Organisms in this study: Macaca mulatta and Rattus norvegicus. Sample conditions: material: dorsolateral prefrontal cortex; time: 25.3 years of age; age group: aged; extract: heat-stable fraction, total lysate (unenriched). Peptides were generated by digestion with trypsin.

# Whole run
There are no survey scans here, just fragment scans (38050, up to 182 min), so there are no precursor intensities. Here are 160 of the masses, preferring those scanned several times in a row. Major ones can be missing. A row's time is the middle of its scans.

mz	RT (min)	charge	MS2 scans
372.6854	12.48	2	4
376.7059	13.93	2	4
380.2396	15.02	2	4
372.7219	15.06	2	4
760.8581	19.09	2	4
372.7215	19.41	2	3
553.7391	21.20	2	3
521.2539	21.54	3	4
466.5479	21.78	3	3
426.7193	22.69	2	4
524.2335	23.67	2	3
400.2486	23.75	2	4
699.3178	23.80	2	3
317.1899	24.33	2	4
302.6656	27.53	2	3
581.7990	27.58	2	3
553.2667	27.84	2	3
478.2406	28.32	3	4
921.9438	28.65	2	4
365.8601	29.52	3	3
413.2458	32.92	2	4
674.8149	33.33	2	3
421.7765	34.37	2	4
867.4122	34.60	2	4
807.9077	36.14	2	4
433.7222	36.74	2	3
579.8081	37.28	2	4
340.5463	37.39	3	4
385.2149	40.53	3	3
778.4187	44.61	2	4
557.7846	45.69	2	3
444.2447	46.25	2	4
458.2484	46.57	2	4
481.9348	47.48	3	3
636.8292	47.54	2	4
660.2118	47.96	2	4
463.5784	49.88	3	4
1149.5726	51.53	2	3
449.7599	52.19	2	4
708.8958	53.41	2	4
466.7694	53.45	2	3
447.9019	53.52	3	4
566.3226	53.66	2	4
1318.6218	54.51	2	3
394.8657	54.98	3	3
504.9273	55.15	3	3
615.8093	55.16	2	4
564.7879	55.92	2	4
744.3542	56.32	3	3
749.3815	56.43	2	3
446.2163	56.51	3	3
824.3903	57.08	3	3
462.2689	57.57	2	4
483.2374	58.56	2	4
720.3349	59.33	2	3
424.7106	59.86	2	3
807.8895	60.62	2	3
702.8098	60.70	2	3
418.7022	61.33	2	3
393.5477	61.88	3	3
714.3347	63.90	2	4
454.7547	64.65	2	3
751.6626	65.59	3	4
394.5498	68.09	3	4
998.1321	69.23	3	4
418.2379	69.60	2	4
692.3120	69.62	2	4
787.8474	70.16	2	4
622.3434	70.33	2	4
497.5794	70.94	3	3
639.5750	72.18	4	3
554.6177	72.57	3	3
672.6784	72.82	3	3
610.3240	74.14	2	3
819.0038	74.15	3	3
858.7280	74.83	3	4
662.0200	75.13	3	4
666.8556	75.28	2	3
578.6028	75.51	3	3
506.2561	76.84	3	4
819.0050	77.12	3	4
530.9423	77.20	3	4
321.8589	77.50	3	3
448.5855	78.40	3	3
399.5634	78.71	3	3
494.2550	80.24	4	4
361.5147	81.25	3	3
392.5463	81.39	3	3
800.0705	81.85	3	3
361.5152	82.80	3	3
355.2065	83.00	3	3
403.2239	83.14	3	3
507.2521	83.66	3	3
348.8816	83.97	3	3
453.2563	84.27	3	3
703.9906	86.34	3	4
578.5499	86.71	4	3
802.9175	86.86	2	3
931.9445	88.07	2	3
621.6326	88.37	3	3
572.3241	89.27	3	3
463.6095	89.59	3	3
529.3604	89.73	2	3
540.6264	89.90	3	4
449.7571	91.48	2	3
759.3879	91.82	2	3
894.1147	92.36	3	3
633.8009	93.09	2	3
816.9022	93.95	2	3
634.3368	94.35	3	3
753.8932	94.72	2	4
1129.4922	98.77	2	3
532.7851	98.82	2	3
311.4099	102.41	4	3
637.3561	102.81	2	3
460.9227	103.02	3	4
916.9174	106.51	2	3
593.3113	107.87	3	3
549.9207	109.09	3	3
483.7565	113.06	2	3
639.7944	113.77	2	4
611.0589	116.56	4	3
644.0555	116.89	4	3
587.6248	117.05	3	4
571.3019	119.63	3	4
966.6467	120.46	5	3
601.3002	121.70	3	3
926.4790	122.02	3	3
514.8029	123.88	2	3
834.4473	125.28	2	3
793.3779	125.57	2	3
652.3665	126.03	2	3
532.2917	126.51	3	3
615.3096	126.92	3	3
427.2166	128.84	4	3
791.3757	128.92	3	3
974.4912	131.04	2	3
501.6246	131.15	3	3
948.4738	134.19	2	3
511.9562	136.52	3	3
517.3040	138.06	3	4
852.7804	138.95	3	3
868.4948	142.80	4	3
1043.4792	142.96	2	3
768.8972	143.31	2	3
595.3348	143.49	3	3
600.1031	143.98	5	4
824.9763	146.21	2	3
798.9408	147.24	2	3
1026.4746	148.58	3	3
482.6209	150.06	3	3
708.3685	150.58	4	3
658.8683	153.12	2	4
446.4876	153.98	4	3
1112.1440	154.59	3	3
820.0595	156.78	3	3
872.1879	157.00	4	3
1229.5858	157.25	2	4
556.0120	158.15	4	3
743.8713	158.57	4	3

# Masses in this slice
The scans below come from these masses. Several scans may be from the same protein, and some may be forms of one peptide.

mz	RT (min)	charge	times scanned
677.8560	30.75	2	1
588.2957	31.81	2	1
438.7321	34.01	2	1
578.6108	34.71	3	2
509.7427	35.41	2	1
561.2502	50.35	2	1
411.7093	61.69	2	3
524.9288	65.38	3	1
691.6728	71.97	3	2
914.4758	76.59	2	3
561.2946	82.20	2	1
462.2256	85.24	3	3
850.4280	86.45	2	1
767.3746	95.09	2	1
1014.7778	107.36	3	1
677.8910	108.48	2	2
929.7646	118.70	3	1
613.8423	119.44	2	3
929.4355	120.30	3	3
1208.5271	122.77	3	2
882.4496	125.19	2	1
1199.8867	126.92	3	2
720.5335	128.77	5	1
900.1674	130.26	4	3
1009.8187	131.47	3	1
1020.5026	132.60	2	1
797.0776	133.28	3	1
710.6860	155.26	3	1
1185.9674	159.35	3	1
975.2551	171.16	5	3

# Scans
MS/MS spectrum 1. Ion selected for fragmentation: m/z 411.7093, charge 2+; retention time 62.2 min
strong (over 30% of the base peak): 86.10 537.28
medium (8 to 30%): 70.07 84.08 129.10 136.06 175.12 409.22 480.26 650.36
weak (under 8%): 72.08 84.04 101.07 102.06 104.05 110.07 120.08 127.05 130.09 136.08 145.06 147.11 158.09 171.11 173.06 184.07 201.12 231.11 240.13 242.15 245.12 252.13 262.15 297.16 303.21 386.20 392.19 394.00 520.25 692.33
Peptide: GDLGAFSR
Assignment confidence: 99%
From: Peptidyl-prolyl cis-trans isomerase (PIN1, I2CYP4)
Explained peaks:
86.10  imm. L/I
537.28  y5
480.26  y4
409.22  y3
175.12  y1
650.36  y6
120.08  imm. F
262.15  y2
173.06  b2
145.06  a2
245.12  y2-17
171.11  internal LG
520.25  y5-17
158.09  y1-17
242.15  internal LGA
392.19  y3-17

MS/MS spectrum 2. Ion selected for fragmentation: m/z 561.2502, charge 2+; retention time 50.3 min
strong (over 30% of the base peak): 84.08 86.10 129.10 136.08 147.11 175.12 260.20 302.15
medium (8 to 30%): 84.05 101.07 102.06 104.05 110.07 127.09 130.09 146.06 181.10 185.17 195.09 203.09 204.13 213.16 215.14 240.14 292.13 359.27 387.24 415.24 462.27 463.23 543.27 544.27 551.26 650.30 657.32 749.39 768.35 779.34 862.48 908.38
Peptide: [Acetyl]-MYQGHMQGK
Assignment confidence: 90%
From: PEX5-related protein (PEX5L, A0A1D5R9N3)
Explained peaks:
136.08  imm. Y
129.10  y1-18
147.11  y1
84.08  imm. K-17
657.32  y6
130.09  y1-17
101.07  imm. Q
146.06  a1
110.07  imm. H
104.05  imm. M
84.05  imm. Q-17
204.13  y2
463.23  y4
768.35  y7-17

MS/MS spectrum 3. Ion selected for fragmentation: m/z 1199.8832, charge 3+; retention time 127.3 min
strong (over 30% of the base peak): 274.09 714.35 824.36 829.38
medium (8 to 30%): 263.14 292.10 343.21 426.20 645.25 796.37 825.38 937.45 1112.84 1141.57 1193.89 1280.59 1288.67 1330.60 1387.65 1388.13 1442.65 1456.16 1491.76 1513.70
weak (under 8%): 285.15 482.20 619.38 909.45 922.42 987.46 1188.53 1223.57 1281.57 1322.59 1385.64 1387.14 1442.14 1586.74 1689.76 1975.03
Peptide: VYYFNHITNASQWERPSGNSSSGGKN[Deamidated]GQGEPAR at M+1
Assignment confidence: 90%
From: Peptidyl-prolyl cis-trans isomerase (PIN1, I2CYP4)
Explained peaks:
714.35  y7
829.38  y8
824.36  b6
937.45  b7
1193.89  prec-17(3+)
343.21  y3
263.14  b2
1330.60  y26(2+)
1442.65  b26(2+)+i
426.20  b3
796.37  a6
1223.57  b10
909.45  a7
1442.14  b26(2+)
1387.14  y27(2+)
922.42  y19(2+)

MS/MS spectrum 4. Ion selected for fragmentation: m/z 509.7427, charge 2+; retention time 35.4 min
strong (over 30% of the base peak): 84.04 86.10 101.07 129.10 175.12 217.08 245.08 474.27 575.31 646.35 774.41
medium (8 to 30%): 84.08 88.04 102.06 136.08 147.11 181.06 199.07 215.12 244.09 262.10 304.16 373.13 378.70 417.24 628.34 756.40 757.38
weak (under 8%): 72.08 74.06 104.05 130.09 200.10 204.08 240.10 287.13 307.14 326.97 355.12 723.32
Peptide: DEQATGLER
Assignment confidence: 99%
From: Cytochrome c oxidase subunit 5B, mitochondrial (LOC707227, A0A5F8A157)
Explained peaks:
646.35  y6
575.31  y5
217.08  a2
101.07  imm. Q
245.08  b2
474.27  y4
774.41  y7
84.04  imm. E-18
175.12  y1
86.10  imm. L/I
757.38  y7-17
378.70  y7-18(2+)
304.16  y2
373.13  b3
88.04  a1
102.06  imm. E
628.34  y6-18
417.24  y3
756.40  y7-18
287.13  y2-17
355.12  b3-18
74.06  imm. T
200.10  internal QA

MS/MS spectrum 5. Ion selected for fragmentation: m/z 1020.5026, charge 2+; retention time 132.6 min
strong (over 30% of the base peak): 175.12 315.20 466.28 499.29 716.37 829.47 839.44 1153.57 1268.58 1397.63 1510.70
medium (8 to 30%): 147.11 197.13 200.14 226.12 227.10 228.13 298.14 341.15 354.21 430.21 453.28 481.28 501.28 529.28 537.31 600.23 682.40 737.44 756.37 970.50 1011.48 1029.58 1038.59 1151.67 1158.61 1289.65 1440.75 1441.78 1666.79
Peptide: LGMAGVLEDGEQPGWPSPAK at M+1
Assignment confidence: 99%
From: Tyrosine-protein kinase (ABL2, F7AU70)
Explained peaks:
839.44  y8
499.29  y5
1510.70  y14
315.20  y3
1153.57  y11
1268.58  y12
1397.63  y13
147.11  y1
529.28  b6
481.28  y5-18
501.28  a6
228.13  internal AGV
226.12  internal QP
430.21  b5
1666.79  y16
1011.48  prec-17(2+)
200.14  y2-18

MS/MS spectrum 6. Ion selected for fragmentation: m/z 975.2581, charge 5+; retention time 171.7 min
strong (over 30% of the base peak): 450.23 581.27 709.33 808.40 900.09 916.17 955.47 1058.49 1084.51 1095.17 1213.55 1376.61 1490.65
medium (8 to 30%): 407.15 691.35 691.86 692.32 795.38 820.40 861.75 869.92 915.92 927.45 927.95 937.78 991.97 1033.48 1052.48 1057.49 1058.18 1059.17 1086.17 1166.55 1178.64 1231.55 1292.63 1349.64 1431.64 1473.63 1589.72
Peptide: not identified

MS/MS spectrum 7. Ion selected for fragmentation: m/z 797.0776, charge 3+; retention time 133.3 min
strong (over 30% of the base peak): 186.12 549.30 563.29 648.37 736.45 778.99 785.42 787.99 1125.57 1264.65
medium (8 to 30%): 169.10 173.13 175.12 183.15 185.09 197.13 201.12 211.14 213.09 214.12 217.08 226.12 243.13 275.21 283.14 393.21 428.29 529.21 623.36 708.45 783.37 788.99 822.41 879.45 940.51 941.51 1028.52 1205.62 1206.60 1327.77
Peptide: GRPALQLPGQMDPGWHVSSVTR
Assignment confidence: 90%
From: Cyclin dependent kinase like 5 (CDKL5, A0A1D5QHX9)
Explained peaks:
1264.65  b12
563.29  y10(2+)
648.37  y6
1125.57  y10
549.30  y5
736.45  b7
785.42  y7
175.12  y1
393.21  y7(2+)
213.09  internal DP
169.10  internal PA
623.36  b6
529.21  internal PGQMD
1028.52  y9
185.09  internal DP-28
211.14  internal LP
183.15  internal LP-28
173.13  internal VT-28
283.14  internal PGQ
708.45  a7
201.12  internal VT

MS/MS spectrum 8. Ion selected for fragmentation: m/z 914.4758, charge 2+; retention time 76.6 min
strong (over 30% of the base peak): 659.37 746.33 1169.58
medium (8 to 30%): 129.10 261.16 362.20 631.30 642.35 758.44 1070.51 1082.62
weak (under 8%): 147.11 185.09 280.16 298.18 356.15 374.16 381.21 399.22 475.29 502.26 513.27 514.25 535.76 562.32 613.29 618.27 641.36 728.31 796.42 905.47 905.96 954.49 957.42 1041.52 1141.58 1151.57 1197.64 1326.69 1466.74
Peptide: GASGTKEDPNLVPSITNK
Assignment confidence: 99%
From: Cytochrome c oxidase subunit 5B, mitochondrial (LOC707227, A0A5F8A157)
Explained peaks:
659.37  y6
1169.58  b12
746.33  b8
1082.62  y10
362.20  y3
129.10  y1-18
758.44  y7
261.16  y2
642.35  y6-17
1070.51  b11
631.30  b7
1151.57  b12-18
641.36  y6-18
1197.64  y11
957.42  b10
399.22  internal PSIT
1326.69  y12
475.29  y4
147.11  y1
562.32  y5
374.16  b5
185.09  internal PS
728.31  b8-18
1466.74  b15
613.29  b7-18
356.15  b5-18
280.16  internal PSI-18
298.18  internal PSI
1141.58  a12
502.26  b6
513.27  internal PSITN
905.47  prec-18(2+)
535.76  b11(2+)
905.96  prec-17(2+)

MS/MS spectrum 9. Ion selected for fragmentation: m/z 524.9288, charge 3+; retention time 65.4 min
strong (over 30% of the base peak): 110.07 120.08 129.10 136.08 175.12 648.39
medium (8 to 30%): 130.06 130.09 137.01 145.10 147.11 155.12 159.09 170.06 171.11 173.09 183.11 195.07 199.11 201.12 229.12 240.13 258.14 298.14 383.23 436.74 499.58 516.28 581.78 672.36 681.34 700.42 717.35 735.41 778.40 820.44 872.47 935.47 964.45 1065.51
Peptide: NPSDSTVHSPFTKR
Assignment confidence: 90%
From: UBA domain-containing protein (EGK_01352, G7MDT8)
Explained peaks:
110.07  imm. H
175.12  y1
120.08  imm. F
648.39  y5
735.41  y6
436.74  y7(2+)
681.34  y12(2+)
872.47  y7
195.07  b2-17

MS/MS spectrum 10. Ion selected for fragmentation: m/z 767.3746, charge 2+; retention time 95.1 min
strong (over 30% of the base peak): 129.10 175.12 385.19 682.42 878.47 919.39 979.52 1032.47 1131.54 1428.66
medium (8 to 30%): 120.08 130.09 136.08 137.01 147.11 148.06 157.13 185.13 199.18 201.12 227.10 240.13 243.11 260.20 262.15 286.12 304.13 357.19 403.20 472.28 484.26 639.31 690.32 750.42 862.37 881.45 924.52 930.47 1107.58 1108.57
Peptide: MATVVLGGDTMGPER
Assignment confidence: 99%
From: Male-enhanced antigen 1 (MEA1, A0A5F8A0S3)
Explained peaks:
919.39  y9
1032.47  y10
1131.54  y11
385.19  b4-18
175.12  y1
286.12  b3-18
690.32  y6
304.13  b3
403.20  b4
484.26  b5-18
862.37  y8

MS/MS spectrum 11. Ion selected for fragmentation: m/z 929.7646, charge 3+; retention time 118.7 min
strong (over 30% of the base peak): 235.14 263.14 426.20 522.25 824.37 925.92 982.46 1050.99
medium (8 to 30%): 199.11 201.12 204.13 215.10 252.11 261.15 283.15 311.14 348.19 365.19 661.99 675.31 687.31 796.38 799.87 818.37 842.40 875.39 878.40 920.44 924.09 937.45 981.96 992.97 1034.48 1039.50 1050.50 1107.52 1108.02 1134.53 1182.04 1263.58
Peptide: VYYFNHITNASQWERPSGN[Deamidated]SSSGGK
Assignment confidence: 95%
From: Peptidyl-prolyl cis-trans isomerase (PIN1, I2CYP4)
Explained peaks:
263.14  b2
925.92  y18(2+)
522.25  y6
235.14  a2
982.46  y19(2+)
426.20  b3
1050.99  y20(2+)
824.37  b6
1108.02  y21(2+)
796.38  a6
261.15  y3
937.45  b7
283.15  internal YF-28
204.13  y2
348.19  y4
1134.53  b9-18
924.09  prec-17(3+)
252.11  internal NH
1034.48  y11
365.19  internal NHI
311.14  internal YF
818.37  y16(2+)
875.39  y17(2+)
687.31  b5
920.44  b7-17
675.31  y13(2+)

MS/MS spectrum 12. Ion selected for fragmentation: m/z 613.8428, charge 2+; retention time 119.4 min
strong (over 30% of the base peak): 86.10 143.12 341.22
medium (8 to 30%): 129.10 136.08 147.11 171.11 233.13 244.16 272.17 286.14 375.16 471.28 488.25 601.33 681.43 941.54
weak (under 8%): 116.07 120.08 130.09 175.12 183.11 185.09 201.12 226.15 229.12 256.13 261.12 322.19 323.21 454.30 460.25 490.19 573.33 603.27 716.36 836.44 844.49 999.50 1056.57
Peptide: GLDPYNILPPK
Assignment confidence: 99%
From: Cytochrome c oxidase subunit 5B, mitochondrial (LOC707227, A0A5F8A157)
Explained peaks:
341.22  y3
143.12  a2
86.10  imm. L/I
171.11  b2
244.16  y2
941.54  y8
488.25  internal PYNI
136.08  imm. Y
375.16  internal PYN
233.13  internal PY-28
147.11  y1
681.43  y6
286.14  b3
471.28  y8(2+)
601.33  internal PYNIL
129.10  y1-18
454.30  y4
844.49  y7
229.12  internal LD
261.12  internal PY
490.19  internal DPYN
1056.57  y9
201.12  internal LD-28
323.21  y3-18
130.09  y1-17
226.15  y2-18

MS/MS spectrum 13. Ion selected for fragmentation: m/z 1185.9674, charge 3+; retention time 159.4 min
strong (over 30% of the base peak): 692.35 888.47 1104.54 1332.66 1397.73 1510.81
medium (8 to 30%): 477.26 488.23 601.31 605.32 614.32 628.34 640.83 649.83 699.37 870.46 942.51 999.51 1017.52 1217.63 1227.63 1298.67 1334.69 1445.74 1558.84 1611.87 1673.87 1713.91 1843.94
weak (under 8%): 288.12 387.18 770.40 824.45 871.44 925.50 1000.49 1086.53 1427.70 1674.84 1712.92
Peptide: SEAIARPVTSNTAVLTTGLDLLDLSEPVSQTQTK
Assignment confidence: 99%
From: PEX5-related protein (PEX5L, A0A1D5R9N3)
Explained peaks:
888.47  y8
1104.54  y10
1397.73  b14
1332.66  y12
1510.81  b15
692.35  y6
1017.52  y9
1445.74  y13
477.26  y4
1217.63  y11
699.37  b14(2+)
1611.87  b16
640.83  b13-18(2+)
1298.67  b13
628.34  b6
999.51  b20(2+)
605.32  y5
649.83  b13(2+)
1673.87  y15
870.46  y8-18
1558.84  y14
614.32  b12(2+)
1334.69  b26(2+)
1227.63  b12
1713.91  b17+i
1843.94  y17
387.18  internal TGLD
824.45  b8
871.44  y8-17
1712.92  b17
925.50  b9
288.12  b3
1000.49  y9-17
1086.53  y10-18

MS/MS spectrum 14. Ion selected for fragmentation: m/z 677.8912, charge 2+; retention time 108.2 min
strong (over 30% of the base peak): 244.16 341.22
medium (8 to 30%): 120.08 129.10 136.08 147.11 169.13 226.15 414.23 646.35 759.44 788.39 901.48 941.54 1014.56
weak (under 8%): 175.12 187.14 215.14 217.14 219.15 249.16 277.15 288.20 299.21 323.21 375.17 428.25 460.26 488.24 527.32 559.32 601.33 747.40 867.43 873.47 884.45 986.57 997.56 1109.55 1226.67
Against scan 12, this peptide measures about 128.10 Da heavier. The peaks in common include that scan's y1, y2, y3 and y8. Moved by the same mass: scan 12's b2 to 299.21 (b3 here), b3 to 414.23 (b4 here).
Peptide: KGLDPYNILPPK
Assignment confidence: 99%
From: Cytochrome c oxidase subunit 5B, mitochondrial (LOC707227, A0A5F8A157)
Explained peaks:
341.22  y3
244.16  y2
1014.56  b9
129.10  y1-18
414.23  b4
901.48  b8
136.08  imm. Y
941.54  y8
788.39  b7
147.11  y1
226.15  y2-18
323.21  y3-18
375.17  internal PYN
986.57  a9
601.33  internal PYNIL
299.21  b3
884.45  b8-17
1226.67  y11

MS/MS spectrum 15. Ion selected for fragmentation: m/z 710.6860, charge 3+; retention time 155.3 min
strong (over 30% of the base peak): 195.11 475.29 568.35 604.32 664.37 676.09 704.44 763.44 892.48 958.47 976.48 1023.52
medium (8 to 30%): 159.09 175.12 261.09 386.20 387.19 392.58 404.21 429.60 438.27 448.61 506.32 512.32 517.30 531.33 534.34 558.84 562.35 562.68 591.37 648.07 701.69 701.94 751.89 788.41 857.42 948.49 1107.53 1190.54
Peptide: RQAFTPSSTMMEVFLQEK
Assignment confidence: 99%
From: UBA domain-containing protein (EGK_01352, G7MDT8)
Explained peaks:
604.32  b5
1023.52  y8
976.48  b9
664.37  y5
892.48  y7
763.44  y6
958.47  b9-18
1107.53  b10
517.30  y4
788.41  b7
387.19  y3-17
404.21  y3
261.09  internal ME
857.42  b8-18
948.49  a9
386.20  y3-18

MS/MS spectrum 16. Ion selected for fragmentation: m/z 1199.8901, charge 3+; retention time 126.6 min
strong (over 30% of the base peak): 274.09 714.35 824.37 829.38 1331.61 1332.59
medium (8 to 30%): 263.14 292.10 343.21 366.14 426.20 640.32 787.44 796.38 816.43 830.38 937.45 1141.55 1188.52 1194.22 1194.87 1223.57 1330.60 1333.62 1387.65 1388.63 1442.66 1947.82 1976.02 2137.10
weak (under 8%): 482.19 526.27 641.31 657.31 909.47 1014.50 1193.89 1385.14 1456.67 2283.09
Peptide: VYYFNHITNASQWERPSGNSSSGGKN[Deamidated]GQGEPAR at M+1
Assignment confidence: 90%
From: Peptidyl-prolyl cis-trans isomerase (PIN1, I2CYP4)
Explained peaks:
714.35  y7
824.37  b6
829.38  y8
1332.59  y14
343.21  y3
263.14  b2
426.20  b3
937.45  b7
1223.57  b10
1194.22  prec-17(3+)+i
1330.60  y26(2+)
1193.89  prec-17(3+)
1014.50  y10

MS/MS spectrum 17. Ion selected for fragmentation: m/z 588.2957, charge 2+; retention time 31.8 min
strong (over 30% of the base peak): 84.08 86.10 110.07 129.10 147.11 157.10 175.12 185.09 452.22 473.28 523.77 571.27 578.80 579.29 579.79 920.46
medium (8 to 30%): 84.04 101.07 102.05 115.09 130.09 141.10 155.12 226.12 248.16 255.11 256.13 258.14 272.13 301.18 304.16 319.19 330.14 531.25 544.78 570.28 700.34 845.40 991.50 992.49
Peptide: SPAGGESATVATK
Assignment confidence: 90%
From: N-alpha-acetyltransferase 30 (NAA30, F6UYE1)
Explained peaks:
129.10  y1-18
452.22  y10-17(2+)
84.08  imm. K-17
147.11  y1
579.29  prec-18(2+)
157.10  a2
185.09  b2
920.46  y10
579.79  prec-17(2+)
130.09  y1-17
226.12  internal PAG
991.50  y11
248.16  y2
84.04  imm. E-18
544.78  y12(2+)
256.13  b3
102.05  imm. E
301.18  y3-18
319.19  y3

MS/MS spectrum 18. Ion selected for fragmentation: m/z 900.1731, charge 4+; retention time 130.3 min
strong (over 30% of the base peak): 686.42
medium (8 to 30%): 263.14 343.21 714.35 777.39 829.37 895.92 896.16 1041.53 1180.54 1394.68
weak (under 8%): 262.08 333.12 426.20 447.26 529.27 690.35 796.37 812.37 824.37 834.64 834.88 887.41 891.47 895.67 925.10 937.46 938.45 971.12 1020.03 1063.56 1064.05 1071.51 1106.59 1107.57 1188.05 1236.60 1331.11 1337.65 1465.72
Peptide: VYYFNHITNASQWERPSGNSSSGGKN[Deamidated]GQGEPAR at M+1
Assignment confidence: 90%
From: Peptidyl-prolyl cis-trans isomerase (PIN1, I2CYP4)
Explained peaks:
829.37  y8
714.35  y7
343.21  y3
896.16  prec-17(4+)+2i
263.14  b2
895.92  prec-17(4+)+i
529.27  y5
426.20  b3
824.37  b6
895.67  prec-17(4+)
796.37  a6
887.41  y26(3+)
937.46  b7
925.10  y27(3+)
1071.51  y11

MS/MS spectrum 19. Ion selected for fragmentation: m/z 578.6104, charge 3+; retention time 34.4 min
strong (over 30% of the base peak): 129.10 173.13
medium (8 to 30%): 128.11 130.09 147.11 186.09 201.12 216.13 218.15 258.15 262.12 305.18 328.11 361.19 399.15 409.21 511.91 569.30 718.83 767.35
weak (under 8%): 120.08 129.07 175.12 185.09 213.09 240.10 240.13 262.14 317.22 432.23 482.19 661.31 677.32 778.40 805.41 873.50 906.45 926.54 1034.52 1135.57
Peptide: no peptide assigned

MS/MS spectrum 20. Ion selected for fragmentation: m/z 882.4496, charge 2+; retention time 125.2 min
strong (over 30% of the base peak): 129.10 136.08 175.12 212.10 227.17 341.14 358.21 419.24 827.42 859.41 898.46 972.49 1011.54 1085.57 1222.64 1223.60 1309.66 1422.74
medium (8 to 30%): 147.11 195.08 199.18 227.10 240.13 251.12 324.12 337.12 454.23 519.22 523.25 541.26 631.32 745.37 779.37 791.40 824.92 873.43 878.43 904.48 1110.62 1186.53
Peptide: none found
Several fragments fit a peptide of similar m/z: NPEISHLLNNPDIMR, charge 2, m/z 881.95; its peaks: y1 175.12, b2 212.10, b3 341.14, y3 419.24, b4 454.23, b5 541.26, y5 631.32, y6 745.37, b7 791.40, y7 859.41, y8 972.49, y9 1085.57, y10 1222.64, y11 1309.66, y12 1422.74

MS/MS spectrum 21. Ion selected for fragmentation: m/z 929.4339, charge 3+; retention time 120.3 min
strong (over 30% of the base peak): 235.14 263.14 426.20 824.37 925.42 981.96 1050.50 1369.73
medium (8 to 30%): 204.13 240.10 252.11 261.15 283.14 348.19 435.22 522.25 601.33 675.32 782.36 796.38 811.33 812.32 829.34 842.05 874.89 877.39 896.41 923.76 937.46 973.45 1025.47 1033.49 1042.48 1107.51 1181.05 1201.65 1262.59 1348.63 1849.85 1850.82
Against scan 11, this peptide measures about 0.99 Da lighter. The peaks in common include that scan's b2, b3, b6, b7, y2, y3, y4 and y6. Moved by the same mass, divided by the ion's charge: scan 11's y11 to 1033.49, y17(2+) to 874.89, y18(2+) to 925.42, y19(2+) to 981.96, y20(2+) to 1050.50.
Peptide: VYYFNHITNASQWERPSGNSSSGGK
Assignment confidence: 99%
From: Peptidyl-prolyl cis-trans isomerase (PIN1, I2CYP4)
Explained peaks:
263.14  b2
925.42  y18(2+)
235.14  a2
981.96  y19(2+)
1050.50  y20(2+)
426.20  b3
824.37  b6
1107.51  y21(2+)
877.39  y10
937.46  b7
261.15  y3
923.76  prec-17(3+)
796.38  a6
348.19  y4
842.05  y23(3+)
1181.05  y22(2+)
782.36  y15(2+)
204.13  y2
522.25  y6
1262.59  y23(2+)
874.89  y17(2+)
252.11  internal NH
973.45  y19-17(2+)
1849.85  y18
1033.49  y11
1348.63  y13
896.41  y24(3+)
435.22  y5

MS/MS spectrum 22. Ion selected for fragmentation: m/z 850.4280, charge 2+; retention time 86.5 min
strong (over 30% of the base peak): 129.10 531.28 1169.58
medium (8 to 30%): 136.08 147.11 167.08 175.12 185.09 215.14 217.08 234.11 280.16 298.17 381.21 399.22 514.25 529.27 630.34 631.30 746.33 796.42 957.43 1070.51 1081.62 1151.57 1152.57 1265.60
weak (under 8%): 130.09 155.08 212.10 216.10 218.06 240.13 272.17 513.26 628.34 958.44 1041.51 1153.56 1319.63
Against scan 8, this peptide measures about 128.10 Da lighter. Recurring here: that scan's b7, b8, b10, b11 and b12. Moved by the same mass: that scan's y3 to 234.11 (y2 here), y6 to 531.28 (y5 here), y7 to 630.34 (y6 here).
Peptide: GASGTKEDPNLVPSITN
Assignment confidence: 90%
From: Cytochrome c oxidase subunit 5B, mitochondrial (LOC707227, A0A5F8A157)
Explained peaks:
531.28  y5
1169.58  b12
234.11  y2
280.16  internal PSI-18
298.17  internal PSI
399.22  internal PSIT
746.33  b8
185.09  internal PS
1070.51  b11
957.43  b10
1152.57  b12-18+i
167.08  internal PS-18
514.25  y5-17
1151.57  b12-18
217.08  y2-17
215.14  internal IT
631.30  b7
630.34  y6
513.26  y5-18
216.10  b3
212.10  internal PN

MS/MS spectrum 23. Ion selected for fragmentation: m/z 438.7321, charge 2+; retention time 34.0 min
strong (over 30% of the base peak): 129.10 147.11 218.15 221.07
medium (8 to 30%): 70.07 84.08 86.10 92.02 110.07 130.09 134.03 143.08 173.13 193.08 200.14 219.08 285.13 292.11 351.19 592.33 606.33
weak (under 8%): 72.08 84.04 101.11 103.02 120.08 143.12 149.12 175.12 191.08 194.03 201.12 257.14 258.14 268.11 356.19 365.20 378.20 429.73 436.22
Peptide: FHTISGSK
Assignment confidence: 99%
From: Heterogeneous nuclear ribonucleoprotein A/B (HNRNPAB, I0FHG3)
Explained peaks:
147.11  y1
129.10  y1-18
84.08  imm. K-17
130.09  y1-17
86.10  imm. L/I
285.13  b2
592.33  y6
110.07  imm. H
365.20  y7(2+)
258.14  internal ISG
356.19  y7-18(2+)
429.73  prec-18(2+)
120.08  imm. F
101.11  imm. K
378.20  y4
257.14  a2

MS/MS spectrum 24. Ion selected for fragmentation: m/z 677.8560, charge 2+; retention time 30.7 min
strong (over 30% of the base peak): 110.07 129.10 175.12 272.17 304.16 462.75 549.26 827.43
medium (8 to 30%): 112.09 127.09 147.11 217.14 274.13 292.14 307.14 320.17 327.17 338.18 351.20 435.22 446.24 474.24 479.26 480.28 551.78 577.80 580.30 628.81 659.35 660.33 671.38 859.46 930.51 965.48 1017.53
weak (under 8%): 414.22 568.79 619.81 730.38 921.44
Peptide: SIHSASTPSSRPK
Assignment confidence: 99%
From: Cyclin dependent kinase like 5 (CDKL5, A0A1D5QHX9)
Explained peaks:
129.10  y1-18
110.07  imm. H
147.11  y1
1017.53  y10
577.80  y11(2+)
930.51  y9
292.14  b6(2+)
338.18  b3
112.09  imm. R-17
671.38  y6
859.46  y8
320.17  b3-18
568.79  y11-18(2+)

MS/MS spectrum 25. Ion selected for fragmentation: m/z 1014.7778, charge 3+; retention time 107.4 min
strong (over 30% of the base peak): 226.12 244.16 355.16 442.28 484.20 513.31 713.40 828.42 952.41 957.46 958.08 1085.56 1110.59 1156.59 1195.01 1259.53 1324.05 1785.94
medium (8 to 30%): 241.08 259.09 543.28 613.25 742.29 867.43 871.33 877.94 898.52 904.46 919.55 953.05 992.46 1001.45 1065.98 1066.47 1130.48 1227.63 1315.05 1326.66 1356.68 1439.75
Peptide: GLPQEEEEEEEEEEEAAKEDAEAPGIR
Assignment confidence: 99%
From: Heparin binding growth factor (HDGF, H9EWD6)
Explained peaks:
226.12  internal PQ
958.08  y25(3+)
957.46  y9
1324.05  y23(2+)
442.28  y4
713.40  y7
513.31  y5
355.16  internal PQE
828.42  y8
1156.59  y11
484.20  internal PQEE
1259.53  y22(2+)
1195.01  y21(2+)
1085.56  y10
1065.98  y19(2+)
1130.48  y20(2+)
1227.63  y12
259.09  internal EE
613.25  internal PQEEE
241.08  internal EE-18
1001.45  y18(2+)
742.29  internal PQEEEE
543.28  y10(2+)
1356.68  y13
1315.05  y23-18(2+)

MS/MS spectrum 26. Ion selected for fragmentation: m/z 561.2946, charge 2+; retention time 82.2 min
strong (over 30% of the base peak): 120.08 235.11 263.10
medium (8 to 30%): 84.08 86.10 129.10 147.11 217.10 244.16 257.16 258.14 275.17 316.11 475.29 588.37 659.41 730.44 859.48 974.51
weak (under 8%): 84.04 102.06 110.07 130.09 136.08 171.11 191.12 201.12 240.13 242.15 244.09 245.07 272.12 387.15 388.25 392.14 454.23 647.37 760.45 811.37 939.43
Peptide: FDEAALSIQK
Assignment confidence: 99%
From: Gamma-soluble NSF attachment protein (NAPG, H9G1B2)
Explained peaks:
120.08  imm. F
263.10  b2
235.11  a2
86.10  imm. L/I
659.41  y6
475.29  y4
730.44  y7
129.10  y1-18
859.48  y8
588.37  y5
275.17  y2
258.14  y2-17
974.51  y9
84.08  imm. K-17
147.11  y1
316.11  internal DEA
257.16  y2-18
388.25  y3
102.06  imm. E
392.14  b3
245.07  internal DE
201.12  internal LS
130.09  y1-17
84.04  imm. E-18
387.15  internal DEAA
242.15  internal IQ
272.12  internal EAA

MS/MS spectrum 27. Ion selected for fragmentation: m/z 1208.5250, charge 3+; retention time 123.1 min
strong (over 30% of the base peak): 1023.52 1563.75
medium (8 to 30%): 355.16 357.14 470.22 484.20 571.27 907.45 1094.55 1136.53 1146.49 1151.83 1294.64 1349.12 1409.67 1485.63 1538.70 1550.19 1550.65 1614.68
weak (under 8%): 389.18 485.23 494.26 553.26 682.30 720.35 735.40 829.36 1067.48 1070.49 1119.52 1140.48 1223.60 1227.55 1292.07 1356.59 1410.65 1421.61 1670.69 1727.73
Relative to scan 25, this peptide measures about 581.24 Da heavier. Moved by the same mass: that scan's y4 to 1023.52 (y9 here), y5 to 1094.55 (y10 here), y7 to 1294.64 (y12 here), y8 to 1409.67 (y13 here), y9 to 1538.70 (y14 here).
Peptide: GLPQEEEEEEEEEEEAAKEDAEAPGIRDHESL
Assignment confidence: 90%
From: Heparin binding growth factor (HDGF, H9EWD6)
Explained peaks:
1023.52  y9
1094.55  y10
355.16  internal PQE
1294.64  y12
484.20  internal PQEE
1614.68  y28(2+)
1538.70  y14
1485.63  y26(2+)
1409.67  y13
485.23  y4
1356.59  y24(2+)
1227.55  y22(2+)
1292.07  y23(2+)
1223.60  y11

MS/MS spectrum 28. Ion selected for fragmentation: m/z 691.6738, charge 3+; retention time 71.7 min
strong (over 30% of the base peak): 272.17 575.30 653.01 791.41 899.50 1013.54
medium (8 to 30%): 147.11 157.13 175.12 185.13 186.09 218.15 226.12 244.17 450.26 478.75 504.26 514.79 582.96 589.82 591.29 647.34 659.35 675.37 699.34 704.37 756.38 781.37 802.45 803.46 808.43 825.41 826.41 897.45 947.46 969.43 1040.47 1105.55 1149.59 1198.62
Peptide: RYPSSISSS[Phospho]PQKDLTQAK
Assignment confidence: 80%
Lower-ranked matches: RYPSSISS[Phospho]SPQKDLTQAK - 15%
From: UBA domain-containing protein (EGK_01352, G7MDT8)
Explained peaks for the leading candidate:
791.41  b7
147.11  y1
591.29  b5
947.46  b9-98
704.37  b6
675.37  y6
514.79  y9(2+)
218.15  y2
803.46  y7
504.26  b4

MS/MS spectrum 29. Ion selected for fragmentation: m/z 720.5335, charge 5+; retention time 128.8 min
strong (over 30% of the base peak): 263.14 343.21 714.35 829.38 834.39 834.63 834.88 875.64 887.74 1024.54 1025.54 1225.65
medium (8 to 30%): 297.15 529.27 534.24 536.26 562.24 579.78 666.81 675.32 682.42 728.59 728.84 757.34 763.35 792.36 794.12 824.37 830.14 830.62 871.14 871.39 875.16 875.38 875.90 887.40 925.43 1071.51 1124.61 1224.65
Peptide: VYYFNHITNASQWERPSGNSSSGGKN[Deamidated]GQGEPAR at M+2
Assignment confidence: 90%
From: Peptidyl-prolyl cis-trans isomerase (PIN1, I2CYP4)
Explained peaks:
829.38  y8
714.35  y7
263.14  b2
343.21  y3
887.74  y26(3+)+i
529.27  y5
887.40  y26(3+)
579.78  y12(2+)
562.24  internal YFNH
536.26  y11(2+)
666.81  y14(2+)
824.37  b6
1071.51  y11

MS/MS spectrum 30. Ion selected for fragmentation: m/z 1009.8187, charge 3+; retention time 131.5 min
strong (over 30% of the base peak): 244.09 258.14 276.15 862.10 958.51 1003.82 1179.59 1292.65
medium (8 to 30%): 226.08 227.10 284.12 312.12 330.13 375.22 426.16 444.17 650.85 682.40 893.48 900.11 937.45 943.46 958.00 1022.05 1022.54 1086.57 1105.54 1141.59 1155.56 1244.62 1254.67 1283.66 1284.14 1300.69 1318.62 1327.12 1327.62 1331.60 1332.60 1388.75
Peptide: EAENPEGEEKEAATLEGERPLLMEVEK
Assignment confidence: 90%
From: Heparin binding growth factor (HDGF, H9EWD6)
Explained peaks:
1292.65  y23(2+)
1003.82  prec-18(3+)
1179.59  y21(2+)
258.14  y2-18
244.09  internal EN
276.15  y2
375.22  y3
1327.62  b24(2+)+i
330.13  b3
958.00  y17(2+)
284.12  internal PEG
1022.54  y18(2+)+i
444.17  b4
900.11  y24(3+)
312.12  b3-18
226.08  internal EN-18
1086.57  y19(2+)
650.85  y11(2+)
227.10  internal PE
893.48  y16(2+)
1283.66  y11-17
1300.69  y11
1284.14  y23-17(2+)
426.16  b4-18
1022.05  y18(2+)
1318.62  b24-17(2+)
1327.12  b24(2+)

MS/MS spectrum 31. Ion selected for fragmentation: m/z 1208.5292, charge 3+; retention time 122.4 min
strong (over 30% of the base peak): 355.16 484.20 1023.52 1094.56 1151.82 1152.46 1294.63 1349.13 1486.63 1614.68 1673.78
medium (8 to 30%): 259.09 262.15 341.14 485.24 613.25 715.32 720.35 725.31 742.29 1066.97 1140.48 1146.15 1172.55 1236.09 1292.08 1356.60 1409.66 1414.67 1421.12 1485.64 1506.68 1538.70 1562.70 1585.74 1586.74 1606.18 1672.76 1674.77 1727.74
Same precursor as scan 27. The peaks in common include scan 27's y10, y12, y13, y14, y23(2+), y24(2+), y26(2+) and y28(2+).
Peptide: GLPQEEEEEEEEEEEAAKEDAEAPGIRDHESL
Assignment confidence: 90%
From: Heparin binding growth factor (HDGF, H9EWD6)
Explained peaks:
1023.52  y9
1151.82  y30(3+)
1094.56  y10
355.16  internal PQE
1152.46  b10-18
1294.63  y12
1614.68  y28(2+)
484.20  internal PQEE
1538.70  y14
1606.18  y28-17(2+)
485.24  y4
1485.64  y26(2+)
613.25  internal PQEEE
1356.60  y24(2+)
742.29  internal PQEEEE
1409.66  y13
1292.08  y23(2+)
1421.12  y25(2+)

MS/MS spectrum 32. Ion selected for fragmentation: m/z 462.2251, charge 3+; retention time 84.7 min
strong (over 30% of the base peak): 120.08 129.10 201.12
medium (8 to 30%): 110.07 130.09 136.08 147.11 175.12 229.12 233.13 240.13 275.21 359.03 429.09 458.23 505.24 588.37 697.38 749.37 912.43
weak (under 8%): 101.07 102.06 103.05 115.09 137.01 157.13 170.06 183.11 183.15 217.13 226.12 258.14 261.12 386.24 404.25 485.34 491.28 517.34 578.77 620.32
Peptide: DLFPYEESKEK
Assignment confidence: 99%
From: Heparin binding growth factor (HDGF, H9EWD6)
Explained peaks:
120.08  imm. F
129.10  y1-18
201.12  a2
505.24  y8(2+)
912.43  y7
147.11  y1
233.13  internal PY-28
136.08  imm. Y
229.12  b2
749.37  y6
130.09  y1-17
102.06  imm. E
261.12  internal PY
620.32  y5
258.14  y2-18
491.28  y4
404.25  y3
386.24  y3-18
578.77  y9(2+)

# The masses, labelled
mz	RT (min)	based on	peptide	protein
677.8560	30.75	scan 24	SIHSASTPSSRPK	CDKL5
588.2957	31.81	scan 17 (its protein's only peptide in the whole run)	SPAGGESATVATK	NAA30 (rests on one peptide)
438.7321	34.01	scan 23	FHTISGSK	HNRNPAB
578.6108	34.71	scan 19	unknown	-
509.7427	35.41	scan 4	DEQATGLER	Cytochrome c oxidase subunit 5B, mitochondrial (A0A5F8A157)
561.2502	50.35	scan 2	[Acetyl]-MYQGHMQGK	PEX5L
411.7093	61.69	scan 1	GDLGAFSR	PIN1
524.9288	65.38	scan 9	NPSDSTVHSPFTKR	UBA domain-containing protein (G7MDT8)
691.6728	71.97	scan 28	RYPSSISSS[Phospho]PQKDLTQAK (site uncertain)	UBA domain-containing protein (G7MDT8)
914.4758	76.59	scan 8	GASGTKEDPNLVPSITNK	Cytochrome c oxidase subunit 5B, mitochondrial (A0A5F8A157)
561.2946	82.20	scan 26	FDEAALSIQK	NAPG
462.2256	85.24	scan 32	DLFPYEESKEK	HDGF
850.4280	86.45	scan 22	GASGTKEDPNLVPSITN	Cytochrome c oxidase subunit 5B, mitochondrial (A0A5F8A157)
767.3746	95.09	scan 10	MATVVLGGDTMGPER	MEA1
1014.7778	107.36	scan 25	GLPQEEEEEEEEEEEAAKEDAEAPGIR	HDGF
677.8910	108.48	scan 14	KGLDPYNILPPK	Cytochrome c oxidase subunit 5B, mitochondrial (A0A5F8A157)
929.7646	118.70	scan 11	VYYFNHITNASQWERPSGN[Deamidated]SSSGGK	PIN1
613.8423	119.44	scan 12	GLDPYNILPPK	Cytochrome c oxidase subunit 5B, mitochondrial (A0A5F8A157)
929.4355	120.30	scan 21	VYYFNHITNASQWERPSGNSSSGGK	PIN1
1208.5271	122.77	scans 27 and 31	GLPQEEEEEEEEEEEAAKEDAEAPGIRDHESL	HDGF
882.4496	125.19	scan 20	unknown	-
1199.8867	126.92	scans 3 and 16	VYYFNHITNASQWERPSGNSSSGGKN[Deamidated]GQGEPAR at M+1	PIN1
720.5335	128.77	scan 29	VYYFNHITNASQWERPSGNSSSGGKN[Deamidated]GQGEPAR at M+2	PIN1
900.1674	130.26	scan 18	VYYFNHITNASQWERPSGNSSSGGKN[Deamidated]GQGEPAR at M+1	PIN1
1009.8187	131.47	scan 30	EAENPEGEEKEAATLEGERPLLMEVEK	HDGF
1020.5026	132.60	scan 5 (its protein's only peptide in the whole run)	LGMAGVLEDGEQPGWPSPAK at M+1	ABL2 (rests on one peptide)
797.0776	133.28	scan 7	GRPALQLPGQMDPGWHVSSVTR	CDKL5
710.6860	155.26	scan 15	RQAFTPSSTMMEVFLQEK	UBA domain-containing protein (G7MDT8)
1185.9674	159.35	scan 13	SEAIARPVTSNTAVLTTGLDLLDLSEPVSQTQTK	PEX5L
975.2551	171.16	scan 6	unknown	-

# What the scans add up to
- Scans 1, 3, 11, 16, 18, 21 and 29: 3 peptides of Peptidyl-prolyl cis-trans isomerase (PIN1, I2CYP4). These scans cover residues 22-54 and 120-127 of its 163 residues.
- Scans 2 and 13: 2 peptides of PEX5-related protein (PEX5L, A0A1D5R9N3). These scans cover residues 1-9 and 67-100 of its 602 residues.
- Scans 4, 8, 12, 14 and 22: 5 peptides of Cytochrome c oxidase subunit 5B, mitochondrial (LOC707227, A0A5F8A157). These scans cover residues 94-102 and 110-139 of its 182 residues.
- Scans 7 and 24: 2 peptides of Cyclin dependent kinase like 5 (CDKL5, A0A1D5QHX9). These scans cover residues 865-877 and 955-976 of its 1018 residues.
- Scans 9, 15 and 28: 3 peptides of UBA domain-containing protein (EGK_01352, G7MDT8). These scans cover residues 410-440 and 603-620 of its 1089 residues.
- Scans 25, 27, 30, 31 and 32: 4 peptides of Heparin binding growth factor (HDGF, H9EWD6). These scans cover residues 62-72, 171-197 and 209-240 of its 240 residues.